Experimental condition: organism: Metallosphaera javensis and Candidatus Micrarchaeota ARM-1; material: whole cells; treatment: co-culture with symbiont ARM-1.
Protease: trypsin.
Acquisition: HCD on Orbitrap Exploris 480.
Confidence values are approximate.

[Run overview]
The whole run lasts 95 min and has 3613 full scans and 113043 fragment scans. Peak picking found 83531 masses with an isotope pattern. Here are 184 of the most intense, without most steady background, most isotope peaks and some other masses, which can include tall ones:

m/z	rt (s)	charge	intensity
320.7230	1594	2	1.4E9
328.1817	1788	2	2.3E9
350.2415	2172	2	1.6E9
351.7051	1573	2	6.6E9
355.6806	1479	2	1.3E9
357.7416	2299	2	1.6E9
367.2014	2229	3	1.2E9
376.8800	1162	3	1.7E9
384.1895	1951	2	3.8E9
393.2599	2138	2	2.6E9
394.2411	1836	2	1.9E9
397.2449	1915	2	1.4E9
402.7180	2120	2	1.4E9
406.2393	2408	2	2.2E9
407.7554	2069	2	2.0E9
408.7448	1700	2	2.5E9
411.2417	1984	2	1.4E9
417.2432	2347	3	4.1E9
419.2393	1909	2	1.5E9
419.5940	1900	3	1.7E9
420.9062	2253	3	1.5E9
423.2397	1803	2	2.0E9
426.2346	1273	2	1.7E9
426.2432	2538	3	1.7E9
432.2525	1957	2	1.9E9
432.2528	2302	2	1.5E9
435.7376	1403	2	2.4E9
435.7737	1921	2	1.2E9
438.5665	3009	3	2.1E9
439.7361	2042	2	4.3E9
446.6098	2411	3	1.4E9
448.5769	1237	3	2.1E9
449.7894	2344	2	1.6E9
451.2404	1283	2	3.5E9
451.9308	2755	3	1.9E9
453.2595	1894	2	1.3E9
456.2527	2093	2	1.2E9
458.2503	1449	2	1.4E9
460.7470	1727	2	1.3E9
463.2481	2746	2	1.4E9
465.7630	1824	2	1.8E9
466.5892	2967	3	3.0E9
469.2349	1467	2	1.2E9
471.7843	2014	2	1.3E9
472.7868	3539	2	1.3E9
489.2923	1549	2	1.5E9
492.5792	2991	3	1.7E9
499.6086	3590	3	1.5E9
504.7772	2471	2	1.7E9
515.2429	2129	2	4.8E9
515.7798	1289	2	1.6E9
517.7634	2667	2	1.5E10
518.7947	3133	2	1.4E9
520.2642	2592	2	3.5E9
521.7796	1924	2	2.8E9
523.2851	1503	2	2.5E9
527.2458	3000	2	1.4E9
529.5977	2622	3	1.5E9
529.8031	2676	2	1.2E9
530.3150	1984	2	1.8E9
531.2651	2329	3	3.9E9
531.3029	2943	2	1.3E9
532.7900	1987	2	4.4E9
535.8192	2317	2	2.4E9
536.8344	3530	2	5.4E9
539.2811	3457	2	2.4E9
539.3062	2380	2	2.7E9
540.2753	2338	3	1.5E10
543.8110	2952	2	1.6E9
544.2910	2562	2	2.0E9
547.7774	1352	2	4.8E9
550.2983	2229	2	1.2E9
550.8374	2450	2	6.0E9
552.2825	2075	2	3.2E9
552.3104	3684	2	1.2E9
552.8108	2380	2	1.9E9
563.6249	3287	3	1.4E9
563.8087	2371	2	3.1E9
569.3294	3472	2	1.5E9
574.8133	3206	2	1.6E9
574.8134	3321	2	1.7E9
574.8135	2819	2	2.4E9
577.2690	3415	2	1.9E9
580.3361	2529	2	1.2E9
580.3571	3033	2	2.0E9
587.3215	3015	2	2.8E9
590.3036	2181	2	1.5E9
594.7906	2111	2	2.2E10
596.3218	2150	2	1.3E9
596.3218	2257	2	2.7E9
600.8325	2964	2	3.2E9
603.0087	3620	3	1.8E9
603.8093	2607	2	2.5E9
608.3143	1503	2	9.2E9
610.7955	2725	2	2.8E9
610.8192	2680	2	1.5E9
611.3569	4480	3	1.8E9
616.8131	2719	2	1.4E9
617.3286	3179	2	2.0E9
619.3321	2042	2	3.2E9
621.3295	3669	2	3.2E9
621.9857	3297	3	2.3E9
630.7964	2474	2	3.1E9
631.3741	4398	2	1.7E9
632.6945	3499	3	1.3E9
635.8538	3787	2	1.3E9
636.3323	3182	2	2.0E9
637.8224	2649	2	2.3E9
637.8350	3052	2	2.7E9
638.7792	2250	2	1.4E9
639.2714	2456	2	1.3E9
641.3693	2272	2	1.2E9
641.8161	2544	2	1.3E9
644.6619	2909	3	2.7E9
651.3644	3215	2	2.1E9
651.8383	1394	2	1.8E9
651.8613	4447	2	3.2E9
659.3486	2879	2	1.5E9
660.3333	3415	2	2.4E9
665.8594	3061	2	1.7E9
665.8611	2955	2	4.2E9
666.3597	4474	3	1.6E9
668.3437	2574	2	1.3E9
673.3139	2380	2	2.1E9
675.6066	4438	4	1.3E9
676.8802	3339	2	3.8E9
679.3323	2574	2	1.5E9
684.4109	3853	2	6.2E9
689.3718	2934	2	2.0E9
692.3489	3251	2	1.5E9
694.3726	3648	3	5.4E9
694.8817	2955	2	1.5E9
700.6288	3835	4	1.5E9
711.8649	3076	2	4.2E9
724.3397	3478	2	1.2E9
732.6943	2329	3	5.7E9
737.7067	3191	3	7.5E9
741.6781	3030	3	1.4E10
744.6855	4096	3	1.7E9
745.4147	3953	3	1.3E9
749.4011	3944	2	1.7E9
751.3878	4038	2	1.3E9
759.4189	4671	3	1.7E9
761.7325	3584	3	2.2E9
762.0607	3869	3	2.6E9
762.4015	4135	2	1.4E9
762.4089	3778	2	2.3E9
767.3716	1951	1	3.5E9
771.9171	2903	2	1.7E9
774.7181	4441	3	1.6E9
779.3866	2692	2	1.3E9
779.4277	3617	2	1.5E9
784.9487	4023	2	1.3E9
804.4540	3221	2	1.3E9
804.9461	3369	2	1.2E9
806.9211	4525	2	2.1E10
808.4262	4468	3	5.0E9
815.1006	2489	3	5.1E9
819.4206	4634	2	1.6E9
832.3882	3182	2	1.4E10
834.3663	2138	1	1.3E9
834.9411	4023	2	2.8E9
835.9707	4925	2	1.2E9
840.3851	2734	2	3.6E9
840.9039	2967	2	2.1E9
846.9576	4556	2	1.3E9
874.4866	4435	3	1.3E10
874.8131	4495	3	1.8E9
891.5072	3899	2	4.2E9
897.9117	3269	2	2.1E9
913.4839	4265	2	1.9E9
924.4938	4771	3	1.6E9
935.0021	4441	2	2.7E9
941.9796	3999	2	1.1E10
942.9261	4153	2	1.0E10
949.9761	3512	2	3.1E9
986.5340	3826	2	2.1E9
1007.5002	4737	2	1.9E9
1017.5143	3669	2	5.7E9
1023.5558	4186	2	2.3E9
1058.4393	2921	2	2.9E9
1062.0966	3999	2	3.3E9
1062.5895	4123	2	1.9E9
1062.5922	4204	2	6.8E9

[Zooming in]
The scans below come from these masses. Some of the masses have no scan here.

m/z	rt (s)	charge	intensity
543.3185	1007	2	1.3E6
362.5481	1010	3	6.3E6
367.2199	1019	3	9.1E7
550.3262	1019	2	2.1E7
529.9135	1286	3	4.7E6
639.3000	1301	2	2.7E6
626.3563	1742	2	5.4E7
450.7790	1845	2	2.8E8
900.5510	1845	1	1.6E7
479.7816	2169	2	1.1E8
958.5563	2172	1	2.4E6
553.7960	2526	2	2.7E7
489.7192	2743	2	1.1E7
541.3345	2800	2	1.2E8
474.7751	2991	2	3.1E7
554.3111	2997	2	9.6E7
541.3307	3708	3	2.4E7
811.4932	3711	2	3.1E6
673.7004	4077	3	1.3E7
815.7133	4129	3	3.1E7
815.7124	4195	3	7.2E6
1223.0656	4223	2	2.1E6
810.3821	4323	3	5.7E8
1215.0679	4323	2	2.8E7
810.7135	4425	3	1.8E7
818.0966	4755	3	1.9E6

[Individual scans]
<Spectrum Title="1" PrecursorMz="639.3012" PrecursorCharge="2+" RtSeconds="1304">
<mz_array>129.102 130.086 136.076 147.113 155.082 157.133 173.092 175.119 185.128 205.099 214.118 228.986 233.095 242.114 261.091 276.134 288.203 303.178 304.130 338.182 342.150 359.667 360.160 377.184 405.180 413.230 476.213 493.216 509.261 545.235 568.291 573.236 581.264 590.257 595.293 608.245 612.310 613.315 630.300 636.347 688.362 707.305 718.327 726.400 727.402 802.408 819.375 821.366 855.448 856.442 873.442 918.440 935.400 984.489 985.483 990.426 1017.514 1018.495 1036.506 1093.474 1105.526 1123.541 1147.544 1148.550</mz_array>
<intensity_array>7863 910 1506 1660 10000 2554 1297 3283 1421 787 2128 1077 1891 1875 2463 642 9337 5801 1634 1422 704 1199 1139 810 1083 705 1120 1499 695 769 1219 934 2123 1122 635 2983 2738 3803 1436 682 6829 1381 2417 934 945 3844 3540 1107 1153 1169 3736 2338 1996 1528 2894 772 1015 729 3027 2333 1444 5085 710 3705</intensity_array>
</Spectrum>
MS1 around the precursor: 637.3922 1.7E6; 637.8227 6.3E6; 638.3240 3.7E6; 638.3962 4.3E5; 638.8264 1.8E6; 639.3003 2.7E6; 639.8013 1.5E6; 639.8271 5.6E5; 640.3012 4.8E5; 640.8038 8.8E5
Sequence: ALGTNNVDSC[+57.0215]AR
Confidence: fairly high, 90%
Other contenders: n/a
Fragment matches:
157.133 a2
175.119 y1
185.128 b2
493.216 y4
608.245 y5
630.300 parent-18(2+)
707.305 y6
821.366 y7
935.400 y8
1093.474 y10

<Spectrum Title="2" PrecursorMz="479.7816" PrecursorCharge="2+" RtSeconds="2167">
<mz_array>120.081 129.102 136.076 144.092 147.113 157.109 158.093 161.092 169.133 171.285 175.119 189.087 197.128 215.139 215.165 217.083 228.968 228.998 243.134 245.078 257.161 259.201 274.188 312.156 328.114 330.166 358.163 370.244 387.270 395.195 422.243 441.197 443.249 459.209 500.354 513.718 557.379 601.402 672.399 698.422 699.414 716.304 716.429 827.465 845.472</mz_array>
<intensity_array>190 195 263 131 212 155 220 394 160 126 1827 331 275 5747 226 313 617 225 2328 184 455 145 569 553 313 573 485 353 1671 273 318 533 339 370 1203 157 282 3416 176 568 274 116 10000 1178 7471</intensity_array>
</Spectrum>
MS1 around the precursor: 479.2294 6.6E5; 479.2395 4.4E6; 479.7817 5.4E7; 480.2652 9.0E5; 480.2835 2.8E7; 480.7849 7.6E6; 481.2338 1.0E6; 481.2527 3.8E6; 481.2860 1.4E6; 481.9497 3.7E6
Sequence: IEDTILVR
Confidence: high, 99%
Other contenders: n/a
Fragment matches:
157.109 y1-18
158.093 y1-17
175.119 y1
189.087 int. DT-28
215.139 a2
217.083 int. DT
243.134 b2
245.078 int. ED
257.161 y2-17
274.188 y2
330.166 a3
358.163 b3
370.244 y3-17
387.270 y3
441.197 b4-18
443.249 int. DTIL
459.209 b4
500.354 y4
601.402 y5
698.422 y6-18
716.429 y6
827.465 y7-18
845.472 y7

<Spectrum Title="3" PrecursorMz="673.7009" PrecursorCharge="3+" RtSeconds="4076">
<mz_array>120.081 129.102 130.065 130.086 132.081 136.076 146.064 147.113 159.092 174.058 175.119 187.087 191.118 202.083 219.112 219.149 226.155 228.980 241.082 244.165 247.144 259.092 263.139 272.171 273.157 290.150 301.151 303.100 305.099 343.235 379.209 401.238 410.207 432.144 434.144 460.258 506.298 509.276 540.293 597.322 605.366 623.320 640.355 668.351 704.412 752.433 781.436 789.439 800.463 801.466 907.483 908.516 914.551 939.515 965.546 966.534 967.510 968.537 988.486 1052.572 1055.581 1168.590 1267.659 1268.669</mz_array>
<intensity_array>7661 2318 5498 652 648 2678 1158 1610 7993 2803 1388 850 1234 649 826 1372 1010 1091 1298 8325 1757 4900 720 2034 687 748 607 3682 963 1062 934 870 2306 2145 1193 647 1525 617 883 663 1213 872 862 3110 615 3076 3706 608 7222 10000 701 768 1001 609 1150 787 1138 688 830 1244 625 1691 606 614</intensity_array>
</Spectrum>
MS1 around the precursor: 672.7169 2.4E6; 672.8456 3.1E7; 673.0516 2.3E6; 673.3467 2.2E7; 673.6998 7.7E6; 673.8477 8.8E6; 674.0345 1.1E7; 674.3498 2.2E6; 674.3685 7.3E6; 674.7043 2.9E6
Sequence: FAALHGALWSGGVFVYVPK
Confidence: high, 99%
Other contenders: n/a
Fragment matches:
120.081 immonium F
129.102 y1-18
130.086 y1-17
136.076 immonium Y
147.113 y1
159.092 immonium W
191.118 a2
202.083 int. SGG
219.112 b2
219.149 int. VF-28
226.155 y2-18
244.165 y2
247.144 int. VF
263.139 int. VY
290.150 b3
301.151 int. SGGV
343.235 y3
379.209 int. ALHG
410.207 int. FVY
506.298 y4
509.276 int. VFVY
540.293 b5
605.366 y5
640.355 a7
668.351 b7
752.433 y6
781.436 b8
908.516 y8
939.515 a9
965.546 y9
967.510 b9
1052.572 y10
1168.590 b12
1267.659 b13
1268.669 b13+i

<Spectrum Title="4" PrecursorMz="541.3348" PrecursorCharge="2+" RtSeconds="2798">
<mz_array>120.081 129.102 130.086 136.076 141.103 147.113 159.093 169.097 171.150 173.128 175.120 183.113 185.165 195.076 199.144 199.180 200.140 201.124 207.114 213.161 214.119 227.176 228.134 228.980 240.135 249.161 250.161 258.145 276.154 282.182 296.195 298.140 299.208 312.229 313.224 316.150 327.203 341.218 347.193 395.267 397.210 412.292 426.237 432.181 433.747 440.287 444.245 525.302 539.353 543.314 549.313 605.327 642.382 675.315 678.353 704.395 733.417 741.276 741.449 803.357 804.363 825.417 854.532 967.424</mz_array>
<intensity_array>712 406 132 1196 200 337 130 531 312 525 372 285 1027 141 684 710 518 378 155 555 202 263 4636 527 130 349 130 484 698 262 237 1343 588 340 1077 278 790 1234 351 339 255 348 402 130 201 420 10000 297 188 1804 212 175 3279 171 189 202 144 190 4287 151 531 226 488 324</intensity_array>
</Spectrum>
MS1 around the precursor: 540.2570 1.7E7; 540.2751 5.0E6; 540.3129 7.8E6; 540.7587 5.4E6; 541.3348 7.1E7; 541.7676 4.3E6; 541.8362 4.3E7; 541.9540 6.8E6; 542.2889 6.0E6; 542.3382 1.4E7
Sequence: GGLIVVVPAEK
Confidence: high, 99%
Other contenders: n/a
Fragment matches:
129.102 y1-18
130.086 y1-17
141.103 int. PA-28
147.113 y1
169.097 int. PA
171.150 int. VV-28
185.165 int. IV-28
199.144 int. VV
199.180 int. LI-28
200.140 a3
213.161 int. IV
227.176 int. LI
228.134 b3
258.145 y2-18
276.154 y2
296.195 int. VVP
298.140 int. PAE
312.229 int. IVV
313.224 a4
341.218 b4
347.193 y3
395.267 int. VVVP
397.210 int. VPAE
412.292 a5
426.237 y4-18
440.287 b5
444.245 y4
525.302 y5-18
539.353 b6
543.314 y5
642.382 y6
741.449 y7
854.532 y8

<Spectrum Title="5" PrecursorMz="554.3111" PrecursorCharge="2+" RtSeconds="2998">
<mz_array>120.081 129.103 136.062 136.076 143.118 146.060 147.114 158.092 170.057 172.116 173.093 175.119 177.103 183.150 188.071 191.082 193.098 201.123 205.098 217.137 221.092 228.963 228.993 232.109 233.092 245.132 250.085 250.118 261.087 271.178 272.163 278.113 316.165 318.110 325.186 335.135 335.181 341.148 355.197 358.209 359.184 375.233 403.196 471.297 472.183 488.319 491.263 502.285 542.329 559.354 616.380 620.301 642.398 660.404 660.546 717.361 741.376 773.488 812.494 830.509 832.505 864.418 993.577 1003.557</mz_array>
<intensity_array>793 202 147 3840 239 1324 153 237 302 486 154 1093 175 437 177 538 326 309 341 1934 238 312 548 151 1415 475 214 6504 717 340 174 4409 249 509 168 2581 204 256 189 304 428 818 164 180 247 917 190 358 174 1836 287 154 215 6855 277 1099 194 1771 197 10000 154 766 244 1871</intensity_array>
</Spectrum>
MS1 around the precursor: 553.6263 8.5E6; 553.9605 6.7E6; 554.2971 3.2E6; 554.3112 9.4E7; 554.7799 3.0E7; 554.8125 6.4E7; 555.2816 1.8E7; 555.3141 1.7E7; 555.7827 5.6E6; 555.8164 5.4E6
Sequence: NYGITALSLR
Confidence: high, 99%
Other contenders: n/a
Fragment matches:
136.076 immonium Y
158.092 y1-17
173.093 int. TA
175.119 y1
193.098 int. YG-28
201.123 int. LS
221.092 int. YG
250.118 a2
261.087 b2-17
271.178 y2-17
272.163 int. GIT
278.113 b2
318.110 b3-17
335.135 b3
358.209 y3-17
375.233 y3
471.297 y4-17
488.319 y4
542.329 y5-17
559.354 y5
620.301 b6
642.398 y6-18
660.404 y6
773.488 y7
812.494 y8-18
830.509 y8
993.577 y9

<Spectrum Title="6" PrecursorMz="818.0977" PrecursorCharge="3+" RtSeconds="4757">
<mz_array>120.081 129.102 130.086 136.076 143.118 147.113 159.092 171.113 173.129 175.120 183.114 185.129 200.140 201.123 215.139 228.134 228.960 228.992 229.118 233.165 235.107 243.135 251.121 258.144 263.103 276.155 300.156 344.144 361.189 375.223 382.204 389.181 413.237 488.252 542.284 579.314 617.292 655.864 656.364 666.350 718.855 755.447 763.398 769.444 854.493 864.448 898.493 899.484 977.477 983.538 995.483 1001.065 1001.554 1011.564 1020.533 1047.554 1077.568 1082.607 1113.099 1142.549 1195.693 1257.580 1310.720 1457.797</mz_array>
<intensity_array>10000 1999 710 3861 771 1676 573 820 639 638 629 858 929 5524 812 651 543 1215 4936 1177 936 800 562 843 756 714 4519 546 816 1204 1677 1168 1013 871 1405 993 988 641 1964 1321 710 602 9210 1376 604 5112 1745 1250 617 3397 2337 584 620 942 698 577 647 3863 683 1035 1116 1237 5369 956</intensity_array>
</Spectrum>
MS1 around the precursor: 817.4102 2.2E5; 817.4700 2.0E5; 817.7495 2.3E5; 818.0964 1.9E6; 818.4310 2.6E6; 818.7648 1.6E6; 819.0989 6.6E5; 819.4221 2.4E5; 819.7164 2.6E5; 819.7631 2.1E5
Sequence: DLSLE[+14.0157]LGRE[+14.0157]VLGFMTPSGFVEK
Confidence: very low, 35%
Other contenders: DLSLELGR[+14.0157]E[+14.0157]VLGFMTPSGFVEK (very low, 25%); D[+14.0157]LSLELGRE[+14.0157]VLGFMTPSGFVEK (very low, 10%); DLSLE[+14.0157]LGR[+14.0157]EVLGFMTPSGFVEK (very low, 5%)
The site of the modification is ambiguous.
Fragment matches, taking the likeliest candidate:
120.081 immonium F
129.102 y1-18
130.086 y1-17
143.118 int. LG-28
147.113 y1
171.113 int. LG
201.123 a2
215.139 int. E[+14.0157]V-28
229.118 b2
243.135 int. E[+14.0157]V
258.144 y2-18
276.155 y2
375.223 y3
382.204 y7(2+)
389.181 int. PSGF
413.237 int. E[+14.0157]VLG
488.252 int. PSGFV
579.314 y5
617.292 int. PSGFVE
655.864 b12(2+)
666.350 y6
763.398 y7
864.448 y8
898.493 b8
977.477 y9-18
995.483 y9
1142.549 y10
1310.720 b12
1457.797 b13

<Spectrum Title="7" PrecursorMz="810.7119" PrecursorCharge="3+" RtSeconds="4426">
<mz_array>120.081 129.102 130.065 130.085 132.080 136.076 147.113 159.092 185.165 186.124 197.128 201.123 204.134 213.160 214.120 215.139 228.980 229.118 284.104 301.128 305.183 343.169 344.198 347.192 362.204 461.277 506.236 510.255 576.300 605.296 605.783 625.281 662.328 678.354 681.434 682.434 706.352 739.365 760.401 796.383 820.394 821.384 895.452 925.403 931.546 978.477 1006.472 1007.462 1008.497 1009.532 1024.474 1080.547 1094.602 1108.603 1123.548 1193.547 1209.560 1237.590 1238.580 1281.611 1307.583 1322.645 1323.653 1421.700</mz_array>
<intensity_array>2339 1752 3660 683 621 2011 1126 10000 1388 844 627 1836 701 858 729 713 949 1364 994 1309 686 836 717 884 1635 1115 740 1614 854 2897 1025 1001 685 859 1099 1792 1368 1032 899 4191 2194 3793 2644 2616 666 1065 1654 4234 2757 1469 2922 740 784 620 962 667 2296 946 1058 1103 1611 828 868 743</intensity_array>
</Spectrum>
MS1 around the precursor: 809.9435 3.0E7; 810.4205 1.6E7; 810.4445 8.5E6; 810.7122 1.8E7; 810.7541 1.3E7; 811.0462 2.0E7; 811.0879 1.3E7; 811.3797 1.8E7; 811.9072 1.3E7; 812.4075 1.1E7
Sequence: RADYVTN[+0.9840]WWNVVNWDYAEK
Confidence: fairly high, 95%
Other contenders: n/a
Fragment matches:
129.102 y1-18
130.085 y1-17
136.076 immonium Y
147.113 y1
159.092 immonium W
186.124 int. NV-28
201.123 int. VT
214.120 int. NV
301.128 int. WN
343.169 b3
347.192 y3
506.236 b4
510.255 y4
605.296 b5
625.281 y5
678.354 a6
706.352 b6
796.383 y12-18(2+)
821.384 b7
925.403 y7
1006.472 y8-18
1007.462 b8
1024.474 y8
1123.548 y9
1193.547 b9
1237.590 y10
1307.583 b10

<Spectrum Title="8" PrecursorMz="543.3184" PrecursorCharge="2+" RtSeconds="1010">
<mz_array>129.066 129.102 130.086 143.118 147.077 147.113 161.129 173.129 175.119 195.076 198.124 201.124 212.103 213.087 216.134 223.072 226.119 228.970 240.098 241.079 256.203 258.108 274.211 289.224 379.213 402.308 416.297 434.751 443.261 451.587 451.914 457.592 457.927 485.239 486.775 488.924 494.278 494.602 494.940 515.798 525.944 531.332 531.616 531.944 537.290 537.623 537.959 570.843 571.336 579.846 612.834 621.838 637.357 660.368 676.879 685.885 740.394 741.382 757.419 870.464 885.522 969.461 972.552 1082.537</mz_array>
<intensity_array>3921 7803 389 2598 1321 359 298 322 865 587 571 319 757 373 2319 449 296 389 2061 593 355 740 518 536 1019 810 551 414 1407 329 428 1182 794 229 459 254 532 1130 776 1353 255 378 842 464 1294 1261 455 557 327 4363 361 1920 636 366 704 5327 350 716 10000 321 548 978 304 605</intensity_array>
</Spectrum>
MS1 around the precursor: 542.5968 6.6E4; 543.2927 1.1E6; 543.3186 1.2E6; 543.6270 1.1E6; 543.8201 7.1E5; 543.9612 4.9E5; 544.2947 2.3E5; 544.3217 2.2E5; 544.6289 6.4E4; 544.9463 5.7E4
Sequence: LSKPEDIKR
Confidence: high, 99%
Other contenders: n/a
Fragment matches:
173.129 a2
175.119 y1
201.124 b2
379.213 y6(2+)
416.297 y3
434.751 y7-17(2+)
443.261 y7(2+)
486.775 y8(2+)
531.332 y4
660.368 y5
740.394 y6-17
757.419 y6
885.522 y7
972.552 y8

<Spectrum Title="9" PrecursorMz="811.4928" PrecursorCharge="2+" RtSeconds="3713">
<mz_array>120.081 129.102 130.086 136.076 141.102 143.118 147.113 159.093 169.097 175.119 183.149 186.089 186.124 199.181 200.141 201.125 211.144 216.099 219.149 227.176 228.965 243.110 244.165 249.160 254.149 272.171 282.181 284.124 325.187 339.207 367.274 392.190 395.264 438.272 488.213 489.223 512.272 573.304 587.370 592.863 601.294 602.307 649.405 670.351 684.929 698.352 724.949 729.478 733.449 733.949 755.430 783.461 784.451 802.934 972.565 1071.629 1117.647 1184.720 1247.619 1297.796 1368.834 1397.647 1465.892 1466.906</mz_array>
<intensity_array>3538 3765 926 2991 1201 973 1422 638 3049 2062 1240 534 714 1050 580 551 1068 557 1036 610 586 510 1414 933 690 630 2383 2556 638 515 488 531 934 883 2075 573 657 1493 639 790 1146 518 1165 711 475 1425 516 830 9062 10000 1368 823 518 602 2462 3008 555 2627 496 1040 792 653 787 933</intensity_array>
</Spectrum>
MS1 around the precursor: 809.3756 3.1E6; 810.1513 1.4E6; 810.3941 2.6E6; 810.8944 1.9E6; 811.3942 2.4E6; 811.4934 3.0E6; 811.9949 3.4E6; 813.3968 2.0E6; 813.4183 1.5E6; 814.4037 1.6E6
Sequence: GVPALLINEKWLIR
Confidence: high, 99%
Other contenders: n/a
Fragment matches:
129.102 a2
159.093 immonium W
175.119 y1
254.149 b3
282.181 int. PAL
325.187 b4
395.264 int. PALL
438.272 b5
587.370 y4
592.863 y9(2+)
649.405 y10(2+)
684.929 y11(2+)
733.449 y12(2+)
733.949 y12(2+)+i
1071.629 y8
1184.720 y9
1297.796 y10
1368.834 y11
1465.892 y12
1466.906 y12+i

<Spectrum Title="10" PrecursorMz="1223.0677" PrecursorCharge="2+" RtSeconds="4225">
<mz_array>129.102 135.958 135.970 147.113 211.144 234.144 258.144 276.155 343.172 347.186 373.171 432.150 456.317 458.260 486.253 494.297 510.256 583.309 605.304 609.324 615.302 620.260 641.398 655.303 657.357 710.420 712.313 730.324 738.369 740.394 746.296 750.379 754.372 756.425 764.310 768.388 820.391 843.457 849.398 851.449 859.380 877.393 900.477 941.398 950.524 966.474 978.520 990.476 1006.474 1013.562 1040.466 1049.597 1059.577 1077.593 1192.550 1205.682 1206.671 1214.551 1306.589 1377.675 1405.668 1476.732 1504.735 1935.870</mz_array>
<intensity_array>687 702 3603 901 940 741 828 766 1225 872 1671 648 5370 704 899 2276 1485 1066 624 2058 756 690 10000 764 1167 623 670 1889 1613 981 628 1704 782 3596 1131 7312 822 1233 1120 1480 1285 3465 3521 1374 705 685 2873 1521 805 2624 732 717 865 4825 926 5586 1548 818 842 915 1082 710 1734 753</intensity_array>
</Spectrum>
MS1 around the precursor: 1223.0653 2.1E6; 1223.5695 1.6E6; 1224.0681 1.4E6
Against scan 7, this peptide measures about 15.01 Da heavier. Shared peaks include that scan's b3, b5, y1, y3 and y4.
Sequence: RADYVTNWWNVVNW[+15.9949]DYAEK
Confidence: medium, 70%
Other contenders: n/a
Fragment matches:
129.102 y1-18
147.113 y1
258.144 y2-18
276.155 y2
343.172 b3
347.186 y3
510.256 y4
605.304 b5
820.391 b7
941.398 y7
1006.474 b8
1040.466 y8
1192.550 b9
1214.551 parent-17(2+)
1306.589 b10
1377.675 a11
1405.668 b11
1476.732 a12
1504.735 b12
1935.870 b15

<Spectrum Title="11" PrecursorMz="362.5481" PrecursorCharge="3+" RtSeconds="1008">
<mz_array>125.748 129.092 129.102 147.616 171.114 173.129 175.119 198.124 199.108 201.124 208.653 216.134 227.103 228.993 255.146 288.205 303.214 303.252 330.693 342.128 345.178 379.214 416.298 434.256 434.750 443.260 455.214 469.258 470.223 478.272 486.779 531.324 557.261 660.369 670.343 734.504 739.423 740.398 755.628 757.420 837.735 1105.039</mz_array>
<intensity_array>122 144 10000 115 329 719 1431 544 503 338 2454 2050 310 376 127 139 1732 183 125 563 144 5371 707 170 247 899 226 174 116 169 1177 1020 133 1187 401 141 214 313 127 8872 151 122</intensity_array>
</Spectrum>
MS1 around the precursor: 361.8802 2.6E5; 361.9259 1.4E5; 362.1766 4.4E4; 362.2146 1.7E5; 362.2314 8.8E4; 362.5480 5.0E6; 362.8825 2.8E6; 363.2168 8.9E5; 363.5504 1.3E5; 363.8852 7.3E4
The same neutral mass as scan 8, at another charge and at about the same time. Recurring here: scan 8's y1, y3, y4, y5, y6, y6(2+), y7(2+) and y8(2+).
Sequence: LSKPEDIKR
Confidence: high, 99%
Other contenders: n/a
Fragment matches:
173.129 a2
175.119 y1
198.124 int. SK-18
199.108 int. PE-28
201.124 b2
208.653 y3(2+)
216.134 int. SK
227.103 int. PE
303.214 y2
342.128 int. PED
379.214 y6(2+)
416.298 y3
434.256 y7-18(2+)
434.750 y7-17(2+)
443.260 y7(2+)
455.214 int. PEDI
470.223 int. KPED
486.779 y8(2+)
531.324 y4
660.369 y5
670.343 b6
740.398 y6-17
757.420 y6

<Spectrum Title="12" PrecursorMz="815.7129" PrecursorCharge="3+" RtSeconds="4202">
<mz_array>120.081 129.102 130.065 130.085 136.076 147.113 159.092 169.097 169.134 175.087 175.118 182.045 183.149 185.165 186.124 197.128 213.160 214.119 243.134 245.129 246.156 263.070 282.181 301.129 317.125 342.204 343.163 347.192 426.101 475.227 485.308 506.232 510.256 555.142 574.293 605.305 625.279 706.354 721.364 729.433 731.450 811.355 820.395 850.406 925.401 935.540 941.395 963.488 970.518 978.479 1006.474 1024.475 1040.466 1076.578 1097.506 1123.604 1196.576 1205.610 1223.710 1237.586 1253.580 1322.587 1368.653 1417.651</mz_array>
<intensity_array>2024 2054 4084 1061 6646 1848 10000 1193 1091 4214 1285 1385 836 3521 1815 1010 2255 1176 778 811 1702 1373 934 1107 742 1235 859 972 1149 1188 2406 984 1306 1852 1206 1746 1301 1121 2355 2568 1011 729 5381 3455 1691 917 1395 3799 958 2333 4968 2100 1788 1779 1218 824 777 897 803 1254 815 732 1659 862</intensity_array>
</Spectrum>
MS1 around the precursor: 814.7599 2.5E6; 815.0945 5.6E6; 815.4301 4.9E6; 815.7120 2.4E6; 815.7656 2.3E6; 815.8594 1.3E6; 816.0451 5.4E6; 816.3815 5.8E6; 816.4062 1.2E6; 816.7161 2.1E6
Against scan 7, the neutral mass is about 15.00 Da heavier. The peaks in common include scan 7's b6, y1, y3, y4, y5, y7, y8 and y10. Shifted by that mass: that scan's b10 to 1322.587.
Sequence: RADYVTNWW[+15.9949]NVVNWDYAEK
Confidence: medium, 75%
Other contenders: n/a
Fragment matches:
129.102 y1-18
130.085 y1-17
136.076 immonium Y
147.113 y1
159.092 immonium W
347.192 y3
506.232 b4
510.256 y4
605.305 b5
625.279 y5
706.354 b6
811.355 y6
820.395 b7
925.401 y7
978.479 a8
1006.474 b8
1024.475 y8
1237.586 y10
1322.587 b10

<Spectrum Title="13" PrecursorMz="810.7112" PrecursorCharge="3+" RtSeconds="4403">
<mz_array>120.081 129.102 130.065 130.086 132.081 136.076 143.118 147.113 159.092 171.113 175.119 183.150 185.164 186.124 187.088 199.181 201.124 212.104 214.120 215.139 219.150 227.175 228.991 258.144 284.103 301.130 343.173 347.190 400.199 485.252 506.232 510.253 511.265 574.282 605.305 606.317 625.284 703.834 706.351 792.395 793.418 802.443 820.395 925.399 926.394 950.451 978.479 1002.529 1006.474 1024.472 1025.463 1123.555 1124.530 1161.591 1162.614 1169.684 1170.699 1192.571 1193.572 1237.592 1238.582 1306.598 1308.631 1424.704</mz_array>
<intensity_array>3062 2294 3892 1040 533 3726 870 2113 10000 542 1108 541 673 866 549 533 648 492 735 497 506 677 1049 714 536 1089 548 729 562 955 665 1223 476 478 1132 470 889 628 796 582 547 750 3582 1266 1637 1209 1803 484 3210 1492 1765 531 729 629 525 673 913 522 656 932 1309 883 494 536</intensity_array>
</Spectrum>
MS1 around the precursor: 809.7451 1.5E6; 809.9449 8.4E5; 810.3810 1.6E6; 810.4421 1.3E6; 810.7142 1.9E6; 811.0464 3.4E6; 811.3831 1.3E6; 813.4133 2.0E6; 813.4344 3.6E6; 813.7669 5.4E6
The same precursor as scan 7 and at about the same time. A modification may sit on another residue here, which would move the fragments between the two sites. Shared peaks include that scan's b3, b4, b5, b6, y1, y3, y4 and y5.
Sequence: RADYVTNWWNVVN[+0.9840]WDYAEK
Confidence: medium, 80%
Other contenders: RADYVTNWWN[+0.9840]VVNWDYAEK (very low, 5%)
The site of the modification is ambiguous.
Fragment matches, taking the likeliest candidate:
129.102 y1-18
130.086 y1-17
136.076 immonium Y
147.113 y1
159.092 immonium W
186.124 int. NV-28
201.124 int. VT
214.120 int. NV
258.144 y2-18
301.130 int. NW
343.173 b3
347.190 y3
400.199 int. WNV
506.232 b4
510.253 y4
605.305 b5
625.284 y5
703.834 y11-18(2+)
706.351 b6
820.395 b7
926.394 y7
978.479 a8
1006.474 b8
1025.463 y8
1124.530 y9
1192.571 b9
1193.572 b9+i
1238.582 y10
1306.598 b10

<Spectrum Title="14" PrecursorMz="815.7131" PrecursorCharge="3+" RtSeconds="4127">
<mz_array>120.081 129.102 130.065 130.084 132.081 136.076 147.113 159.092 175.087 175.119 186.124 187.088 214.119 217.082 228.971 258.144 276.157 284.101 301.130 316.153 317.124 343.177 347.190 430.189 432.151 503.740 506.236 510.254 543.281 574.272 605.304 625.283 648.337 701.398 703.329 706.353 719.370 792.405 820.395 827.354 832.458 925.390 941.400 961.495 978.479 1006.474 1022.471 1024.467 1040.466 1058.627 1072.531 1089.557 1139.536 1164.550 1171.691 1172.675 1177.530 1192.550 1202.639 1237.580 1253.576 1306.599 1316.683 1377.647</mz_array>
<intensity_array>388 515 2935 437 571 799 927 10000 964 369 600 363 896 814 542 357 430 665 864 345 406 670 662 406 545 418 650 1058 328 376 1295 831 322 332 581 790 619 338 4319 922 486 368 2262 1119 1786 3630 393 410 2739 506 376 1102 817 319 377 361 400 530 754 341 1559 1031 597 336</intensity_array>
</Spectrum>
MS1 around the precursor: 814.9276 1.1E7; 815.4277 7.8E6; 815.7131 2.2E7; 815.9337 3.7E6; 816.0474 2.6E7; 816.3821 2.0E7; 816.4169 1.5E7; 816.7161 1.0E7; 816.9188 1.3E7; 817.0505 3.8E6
Relative to scan 7, the neutral mass is about 15.00 Da heavier. Recurring here: that scan's b3, b4, b5, b6, y1, y3, y4 and y5.
Sequence: RADYVTNWWNVVNW[+15.9949]DYAEK
Confidence: fairly high, 90%
Other contenders: n/a
Fragment matches:
129.102 y1-18
130.084 y1-17
136.076 immonium Y
147.113 y1
159.092 immonium W
186.124 int. NV-28
214.119 int. NV
258.144 y2-18
276.157 y2
301.130 int. NW
317.124 int. NW[+15.9949]
343.177 b3
347.190 y3
432.151 int. NW[+15.9949]D
503.740 b8(2+)
506.236 b4
510.254 y4
605.304 b5
625.283 y5
703.329 b11(2+)
706.353 b6
792.405 a7
820.395 b7
827.354 y6
941.400 y7
978.479 a8
1006.474 b8
1040.466 y8
1139.536 y9
1164.550 a9
1192.550 b9
1253.576 y10
1306.599 b10

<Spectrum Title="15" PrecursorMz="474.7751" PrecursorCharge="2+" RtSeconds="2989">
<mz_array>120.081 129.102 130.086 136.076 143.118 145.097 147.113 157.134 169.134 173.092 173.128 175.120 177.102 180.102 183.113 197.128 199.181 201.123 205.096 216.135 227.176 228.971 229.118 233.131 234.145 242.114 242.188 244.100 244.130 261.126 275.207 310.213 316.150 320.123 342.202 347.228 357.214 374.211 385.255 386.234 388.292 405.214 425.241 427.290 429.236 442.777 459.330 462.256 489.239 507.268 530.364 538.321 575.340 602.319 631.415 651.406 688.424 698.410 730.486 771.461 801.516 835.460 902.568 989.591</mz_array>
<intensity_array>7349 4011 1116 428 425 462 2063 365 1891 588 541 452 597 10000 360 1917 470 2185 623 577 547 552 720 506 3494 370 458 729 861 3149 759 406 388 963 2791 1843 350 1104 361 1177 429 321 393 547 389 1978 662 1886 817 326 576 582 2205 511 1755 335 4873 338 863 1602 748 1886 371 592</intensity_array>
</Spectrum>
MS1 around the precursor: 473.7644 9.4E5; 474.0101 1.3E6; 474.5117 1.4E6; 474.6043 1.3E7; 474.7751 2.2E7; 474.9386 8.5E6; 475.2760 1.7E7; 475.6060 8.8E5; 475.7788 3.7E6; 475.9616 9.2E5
Sequence: LM[+15.9949]LLDISK
Confidence: high, 99%
Other contenders: n/a
Fragment matches:
129.102 y1-18
130.086 y1-17
147.113 y1
197.128 b2-64
216.135 y2-18
233.131 a2
234.145 y2
261.126 b2
310.213 b3-64
316.150 int. DIS
342.202 int. LLD
347.228 y3
374.211 b3
429.236 int. LDIS
442.777 parent-64(2+)
462.256 y4
489.239 int. M[+15.9949]LLD
538.321 b5-64
575.340 y5
602.319 b5
651.406 b6-64
688.424 y6
771.461 y7-64
835.460 y7

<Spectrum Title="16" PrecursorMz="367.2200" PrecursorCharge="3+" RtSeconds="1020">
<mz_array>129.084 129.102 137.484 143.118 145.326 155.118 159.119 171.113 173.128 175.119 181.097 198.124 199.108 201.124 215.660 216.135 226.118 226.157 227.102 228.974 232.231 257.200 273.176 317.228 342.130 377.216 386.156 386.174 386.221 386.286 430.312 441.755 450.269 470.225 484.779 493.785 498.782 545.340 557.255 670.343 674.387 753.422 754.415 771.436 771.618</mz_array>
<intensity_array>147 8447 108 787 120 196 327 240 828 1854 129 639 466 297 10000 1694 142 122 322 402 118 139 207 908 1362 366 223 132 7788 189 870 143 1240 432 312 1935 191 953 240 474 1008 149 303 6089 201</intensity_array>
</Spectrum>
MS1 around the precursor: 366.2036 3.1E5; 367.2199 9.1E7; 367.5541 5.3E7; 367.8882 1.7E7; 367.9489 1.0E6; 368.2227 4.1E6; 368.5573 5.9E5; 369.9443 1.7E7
Compared with scan 11, this peptide measures about 14.02 Da heavier. The peaks in common include scan 11's b2, b6 and y1. Moved by the same mass, divided by the ion's charge: that scan's y2 to 317.228, y3 to 430.312, y3(2+) to 215.660, y4 to 545.340, y5 to 674.387.
Sequence: LSKPEDIK[+14.0157]R
Confidence: fairly high, 90%
Other contenders: n/a
Fragment matches:
159.119 y2(2+)
173.128 a2
175.119 y1
198.124 int. SK-18
199.108 int. PE-28
201.124 b2
215.660 y3(2+)
216.135 int. SK
226.157 int. KP
227.102 int. PE
273.176 y4(2+)
317.228 y2
342.130 int. PED
377.216 y6-18(2+)
386.221 y6(2+)
430.312 y3
441.755 y7-17(2+)
450.269 y7(2+)
470.225 int. KPED
484.779 y8-18(2+)
493.785 y8(2+)
545.340 y4
670.343 b6
674.387 y5
753.422 y6-18
754.415 y6-17
771.436 y6

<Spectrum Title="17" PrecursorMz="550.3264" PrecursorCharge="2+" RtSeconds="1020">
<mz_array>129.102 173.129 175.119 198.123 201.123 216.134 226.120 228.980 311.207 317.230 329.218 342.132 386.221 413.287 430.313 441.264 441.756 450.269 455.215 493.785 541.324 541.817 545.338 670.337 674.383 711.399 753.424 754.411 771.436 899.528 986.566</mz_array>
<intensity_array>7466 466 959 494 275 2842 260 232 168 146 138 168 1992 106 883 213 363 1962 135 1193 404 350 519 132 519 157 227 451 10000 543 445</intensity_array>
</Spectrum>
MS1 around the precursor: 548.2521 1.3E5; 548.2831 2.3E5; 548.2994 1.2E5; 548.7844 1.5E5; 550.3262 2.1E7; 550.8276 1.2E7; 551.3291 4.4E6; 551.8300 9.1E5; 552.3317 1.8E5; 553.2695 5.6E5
Same neutral mass as scan 16, at another charge and at about the same time. Shared peaks include that scan's y2, y3, y4, y5, y6, y6(2+), y7(2+) and y8(2+).
Sequence: LSKPEDIK[+14.0157]R
Confidence: fairly high, 90%
Other contenders: n/a
Fragment matches:
173.129 a2
175.119 y1
198.123 int. SK-18
201.123 b2
216.134 int. SK
311.207 b3-18
317.230 y2
329.218 b3
342.132 int. PED
386.221 y6(2+)
413.287 y3-17
430.313 y3
441.264 y7-18(2+)
441.756 y7-17(2+)
450.269 y7(2+)
455.215 int. PEDI
493.785 y8(2+)
541.324 parent-18(2+)
541.817 parent-17(2+)
545.338 y4
670.337 b6
674.383 y5
753.424 y6-18
754.411 y6-17
771.436 y6
899.528 y7
986.566 y8

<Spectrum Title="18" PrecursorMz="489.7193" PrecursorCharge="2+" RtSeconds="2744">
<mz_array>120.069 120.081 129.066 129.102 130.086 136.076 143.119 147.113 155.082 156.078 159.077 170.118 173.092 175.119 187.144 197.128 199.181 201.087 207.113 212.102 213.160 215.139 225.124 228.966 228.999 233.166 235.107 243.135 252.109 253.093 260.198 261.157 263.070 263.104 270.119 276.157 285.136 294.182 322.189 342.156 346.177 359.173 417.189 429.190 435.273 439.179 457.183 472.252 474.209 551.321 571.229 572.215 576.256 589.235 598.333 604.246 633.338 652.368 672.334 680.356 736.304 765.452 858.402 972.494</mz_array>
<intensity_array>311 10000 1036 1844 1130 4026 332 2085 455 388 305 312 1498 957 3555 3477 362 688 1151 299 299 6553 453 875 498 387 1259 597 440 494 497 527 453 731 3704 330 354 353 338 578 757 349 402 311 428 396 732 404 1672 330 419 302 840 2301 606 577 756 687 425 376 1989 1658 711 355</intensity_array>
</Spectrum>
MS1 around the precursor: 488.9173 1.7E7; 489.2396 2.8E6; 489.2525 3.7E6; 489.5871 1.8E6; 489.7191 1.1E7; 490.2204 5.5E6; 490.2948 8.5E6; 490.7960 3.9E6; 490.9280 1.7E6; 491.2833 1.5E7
Sequence: EIFDGFHN
Confidence: high, 99%
Other contenders: n/a
Fragment matches:
120.081 immonium F
215.139 a2
225.124 b2-18
235.107 int. FD-28
243.135 b2
252.109 y2-18
253.093 y2-17
263.104 int. FD
270.119 y2
285.136 int. FH
342.156 int. GFH
417.189 y3
457.183 y4-17
474.209 y4
571.229 y5-18
572.215 y5-17
589.235 y5
736.304 y6

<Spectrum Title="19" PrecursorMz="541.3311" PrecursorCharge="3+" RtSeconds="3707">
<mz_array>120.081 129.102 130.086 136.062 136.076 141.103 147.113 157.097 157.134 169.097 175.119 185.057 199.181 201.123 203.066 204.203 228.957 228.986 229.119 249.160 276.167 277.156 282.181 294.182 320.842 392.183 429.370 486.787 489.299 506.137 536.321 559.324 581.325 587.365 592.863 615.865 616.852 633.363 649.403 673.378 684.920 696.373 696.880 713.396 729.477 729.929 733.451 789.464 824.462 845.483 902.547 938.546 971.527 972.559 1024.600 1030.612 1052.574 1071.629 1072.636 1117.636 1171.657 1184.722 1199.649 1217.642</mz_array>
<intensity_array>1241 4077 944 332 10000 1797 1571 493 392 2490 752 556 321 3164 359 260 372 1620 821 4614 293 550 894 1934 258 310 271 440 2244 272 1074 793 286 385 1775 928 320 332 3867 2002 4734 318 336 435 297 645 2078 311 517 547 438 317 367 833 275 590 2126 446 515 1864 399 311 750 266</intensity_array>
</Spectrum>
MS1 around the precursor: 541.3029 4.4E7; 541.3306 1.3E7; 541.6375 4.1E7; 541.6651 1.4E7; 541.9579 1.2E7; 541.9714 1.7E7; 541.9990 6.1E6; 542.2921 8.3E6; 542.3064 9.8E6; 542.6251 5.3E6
The same neutral mass as scan 9, in a different charge state and at about the same time. Recurring here: scan 9's y1, y4, y8, y9, y9(2+), y10(2+), y11(2+) and y12(2+).
Sequence: GVPALLINEKWLIR
Confidence: high, 99%
Other contenders: n/a
Fragment matches:
129.102 a2
157.097 b2
175.119 y1
282.181 int. PAL
294.182 y4(2+)
489.299 y12(3+)
536.321 y8(2+)
587.365 y4
592.863 y9(2+)
649.403 y10(2+)
684.920 y11(2+)
733.451 y12(2+)
1071.629 y8
1072.636 y8+i
1184.722 y9

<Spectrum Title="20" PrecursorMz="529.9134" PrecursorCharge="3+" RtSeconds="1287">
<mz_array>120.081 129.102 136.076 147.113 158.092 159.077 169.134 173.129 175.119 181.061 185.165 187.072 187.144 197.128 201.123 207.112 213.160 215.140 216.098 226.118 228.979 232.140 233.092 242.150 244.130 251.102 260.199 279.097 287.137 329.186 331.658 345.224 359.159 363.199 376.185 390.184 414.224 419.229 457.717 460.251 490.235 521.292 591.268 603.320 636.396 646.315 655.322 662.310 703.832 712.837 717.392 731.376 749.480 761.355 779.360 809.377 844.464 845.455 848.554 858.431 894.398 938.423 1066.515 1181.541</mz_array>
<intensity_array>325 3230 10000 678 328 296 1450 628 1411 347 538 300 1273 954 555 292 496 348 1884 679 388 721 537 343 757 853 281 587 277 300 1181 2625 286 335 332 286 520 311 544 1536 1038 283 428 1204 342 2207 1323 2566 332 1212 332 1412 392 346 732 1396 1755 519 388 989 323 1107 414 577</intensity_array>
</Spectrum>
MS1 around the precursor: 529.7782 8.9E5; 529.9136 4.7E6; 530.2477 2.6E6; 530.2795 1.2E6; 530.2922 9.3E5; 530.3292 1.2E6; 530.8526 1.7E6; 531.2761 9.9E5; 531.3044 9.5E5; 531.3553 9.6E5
Sequence: YDKDKEYDADLGR
Confidence: high, 99%
Other contenders: n/a
Fragment matches:
136.076 immonium Y
158.092 y1-17
159.077 int. DA-28
175.119 y1
187.072 int. DA
232.140 y2
244.130 int. DK
251.102 a2
279.097 b2
345.224 y3
390.184 b6(2+)
460.251 y4
591.268 y10(2+)
646.315 y6
655.322 y11(2+)
703.832 y12-18(2+)
712.837 y12(2+)
779.360 b6
809.377 y7
938.423 y8
1066.515 y9
1181.541 y10

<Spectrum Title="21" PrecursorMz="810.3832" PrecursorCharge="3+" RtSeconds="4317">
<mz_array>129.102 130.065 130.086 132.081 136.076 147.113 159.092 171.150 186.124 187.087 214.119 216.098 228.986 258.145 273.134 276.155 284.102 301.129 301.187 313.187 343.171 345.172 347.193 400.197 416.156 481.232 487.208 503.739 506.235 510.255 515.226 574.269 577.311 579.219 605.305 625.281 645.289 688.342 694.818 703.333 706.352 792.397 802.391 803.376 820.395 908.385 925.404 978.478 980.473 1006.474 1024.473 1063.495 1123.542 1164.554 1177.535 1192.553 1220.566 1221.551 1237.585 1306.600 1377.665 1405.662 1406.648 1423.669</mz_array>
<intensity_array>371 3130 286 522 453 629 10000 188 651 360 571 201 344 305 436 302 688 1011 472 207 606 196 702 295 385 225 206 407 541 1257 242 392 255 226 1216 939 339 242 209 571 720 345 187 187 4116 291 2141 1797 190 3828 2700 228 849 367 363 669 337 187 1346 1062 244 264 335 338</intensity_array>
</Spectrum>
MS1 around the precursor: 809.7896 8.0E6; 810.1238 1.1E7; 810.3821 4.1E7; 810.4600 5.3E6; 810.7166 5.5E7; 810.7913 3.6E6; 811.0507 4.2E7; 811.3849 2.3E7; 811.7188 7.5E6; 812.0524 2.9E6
Compared with scan 7, this peptide measures about 0.99 Da lighter. Shared peaks include scan 7's y1, y3, y4, y5, y7, y8, y9 and y10. Moved by the same mass: scan 7's b7 to 820.395, b8 to 1006.474, b9 to 1192.553, b10 to 1306.600.
Sequence: RADYVTNWWNVVNWDYAEK
Confidence: high, 99%
Other contenders: n/a
Fragment matches:
129.102 y1-18
130.086 y1-17
136.076 immonium Y
147.113 y1
159.092 immonium W
186.124 int. NV-28
214.119 int. NV
216.098 int. TN
258.145 y2-18
273.134 int. NW-28
276.155 y2
301.129 int. NW
313.187 int. NVV
343.171 b3
347.193 y3
400.197 int. WNV
416.156 int. NWD
487.208 int. NWW
503.739 b8(2+)
506.235 b4
510.255 y4
515.226 int. VNWD
577.311 a5
579.219 int. NWDY
605.305 b5
625.281 y5
645.289 b10-17(2+)
688.342 b6-18
694.818 b11-17(2+)
703.333 b11(2+)
706.352 b6
792.397 a7
802.391 b7-18
803.376 b7-17
820.395 b7
908.385 y7-17
925.404 y7
978.478 a8
1006.474 b8
1024.473 y8
1123.542 y9
1164.554 a9
1192.553 b9
1220.566 y10-17
1237.585 y10
1306.600 b10
1377.665 a11
1405.662 b11
1406.648 y11-17
1423.669 y11

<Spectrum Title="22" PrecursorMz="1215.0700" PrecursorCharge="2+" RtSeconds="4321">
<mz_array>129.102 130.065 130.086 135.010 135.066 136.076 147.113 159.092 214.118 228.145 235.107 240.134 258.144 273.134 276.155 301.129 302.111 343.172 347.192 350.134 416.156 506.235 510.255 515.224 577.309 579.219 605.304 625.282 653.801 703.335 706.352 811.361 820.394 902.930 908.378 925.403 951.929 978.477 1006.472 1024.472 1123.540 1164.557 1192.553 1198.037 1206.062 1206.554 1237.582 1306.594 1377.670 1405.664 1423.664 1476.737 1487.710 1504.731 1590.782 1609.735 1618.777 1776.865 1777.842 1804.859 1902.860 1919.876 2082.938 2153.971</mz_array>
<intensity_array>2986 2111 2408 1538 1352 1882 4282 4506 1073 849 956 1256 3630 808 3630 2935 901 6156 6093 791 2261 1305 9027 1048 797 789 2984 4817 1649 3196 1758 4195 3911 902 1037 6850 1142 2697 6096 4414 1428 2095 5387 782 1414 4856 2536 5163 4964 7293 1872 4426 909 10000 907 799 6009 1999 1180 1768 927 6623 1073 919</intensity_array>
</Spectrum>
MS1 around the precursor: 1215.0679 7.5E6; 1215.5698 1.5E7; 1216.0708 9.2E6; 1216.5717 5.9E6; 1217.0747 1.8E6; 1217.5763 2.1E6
Same neutral mass as scan 21, at another charge and at about the same time. The peaks in common include scan 21's y3, y4, y5, y7, y8, y9, y10 and y11.
Sequence: RADYVTNWWNVVNWDYAEK
Confidence: high, 99%
Other contenders: n/a
Fragment matches:
129.102 y1-18
130.086 y1-17
136.076 immonium Y
147.113 y1
159.092 immonium W
214.118 int. NV
228.145 b2
235.107 int. YA
258.144 y2-18
273.134 int. NW-28
276.155 y2
301.129 int. NW
302.111 int. WD
343.172 b3
347.192 y3
350.134 int. ADY
416.156 int. NWD
506.235 b4
510.255 y4
515.224 int. VNWD
577.309 a5
579.219 int. NWDY
605.304 b5
625.282 y5
653.801 b10(2+)
703.335 b11(2+)
706.352 b6
811.361 y6
820.394 b7
902.930 b14(2+)
908.378 y7-17
925.403 y7
951.929 b15-17(2+)
978.477 a8
1006.472 b8
1024.472 y8
1123.540 y9
1164.557 a9
1192.553 b9
1206.062 parent-18(2+)
1206.554 parent-17(2+)
1237.582 y10
1306.594 b10
1377.670 a11
1405.664 b11
1423.664 y11
1476.737 a12
1487.710 b12-17
1504.731 b12
1590.782 a13
1609.735 y12
1618.777 b13
1776.865 a14
1804.859 b14
1902.860 b15-17
1919.876 b15
2082.938 b16
2153.971 b17

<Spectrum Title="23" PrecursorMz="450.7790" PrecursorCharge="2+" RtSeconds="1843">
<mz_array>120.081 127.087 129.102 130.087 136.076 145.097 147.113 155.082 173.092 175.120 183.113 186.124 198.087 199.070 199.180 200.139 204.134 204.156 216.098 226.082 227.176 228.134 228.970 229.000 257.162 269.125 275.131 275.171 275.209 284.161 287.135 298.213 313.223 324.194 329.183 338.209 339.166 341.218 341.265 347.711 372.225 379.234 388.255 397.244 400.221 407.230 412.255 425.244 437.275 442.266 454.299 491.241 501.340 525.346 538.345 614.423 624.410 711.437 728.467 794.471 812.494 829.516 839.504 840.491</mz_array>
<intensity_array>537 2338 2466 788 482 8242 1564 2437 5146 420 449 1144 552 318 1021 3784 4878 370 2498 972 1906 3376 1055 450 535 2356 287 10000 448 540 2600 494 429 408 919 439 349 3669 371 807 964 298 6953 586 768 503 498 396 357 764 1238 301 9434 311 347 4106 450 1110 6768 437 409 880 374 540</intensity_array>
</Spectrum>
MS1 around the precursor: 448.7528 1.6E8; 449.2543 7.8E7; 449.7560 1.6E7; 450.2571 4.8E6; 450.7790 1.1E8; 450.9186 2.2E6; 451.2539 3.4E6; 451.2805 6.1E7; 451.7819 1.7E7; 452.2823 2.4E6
Sequence: ATNILIAGK
Confidence: high, 99%
Other contenders: n/a
Fragment matches:
129.102 y1-18
130.087 y1-17
145.097 a2
147.113 y1
155.082 b2-18
173.092 b2
186.124 y2-18
198.087 int. TN-18
199.180 int. IL-28
200.139 int. NI-28
204.134 y2
216.098 int. TN
227.176 int. IL
228.134 int. NI
257.162 y3-18
269.125 b3-18
275.171 y3
287.135 b3
298.213 int. LIA
329.183 int. TNI
341.218 int. NIL
372.225 a4
388.255 y4
400.221 b4
442.266 parent-17(2+)
454.299 int. NILI
501.340 y5
614.423 y6
711.437 y7-17
728.467 y7
812.494 y8-17
829.516 y8

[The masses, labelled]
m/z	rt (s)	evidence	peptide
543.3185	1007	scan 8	LSKPEDIKR
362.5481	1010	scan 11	LSKPEDIKR
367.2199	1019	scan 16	LSKPEDIK[+14.0157]R
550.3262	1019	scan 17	LSKPEDIK[+14.0157]R
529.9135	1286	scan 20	YDKDKEYDADLGR
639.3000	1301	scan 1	ALGTNNVDSC[+57.0215]AR
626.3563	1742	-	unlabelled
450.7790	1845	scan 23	ATNILIAGK
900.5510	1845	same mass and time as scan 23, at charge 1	ATNILIAGK
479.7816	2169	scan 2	IEDTILVR
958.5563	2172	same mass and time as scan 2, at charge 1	IEDTILVR
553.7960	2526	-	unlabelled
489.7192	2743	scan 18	EIFDGFHN
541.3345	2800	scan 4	GGLIVVVPAEK
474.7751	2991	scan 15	LM[+15.9949]LLDISK
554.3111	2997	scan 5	NYGITALSLR
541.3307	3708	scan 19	GVPALLINEKWLIR
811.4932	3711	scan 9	GVPALLINEKWLIR
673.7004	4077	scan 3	FAALHGALWSGGVFVYVPK
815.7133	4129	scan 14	RADYVTNWWNVVNW[+15.9949]DYAEK
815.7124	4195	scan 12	RADYVTNWW[+15.9949]NVVNWDYAEK (uncertain)
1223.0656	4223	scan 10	RADYVTNWWNVVNW[+15.9949]DYAEK (uncertain)
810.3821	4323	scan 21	RADYVTNWWNVVNWDYAEK
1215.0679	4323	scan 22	RADYVTNWWNVVNWDYAEK
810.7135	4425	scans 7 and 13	RADYVTN[+0.9840]WWNVVNWDYAEK
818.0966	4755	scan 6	DLSLE[+14.0157]LGRE[+14.0157]VLGFMTPSGFVEK (only a guess)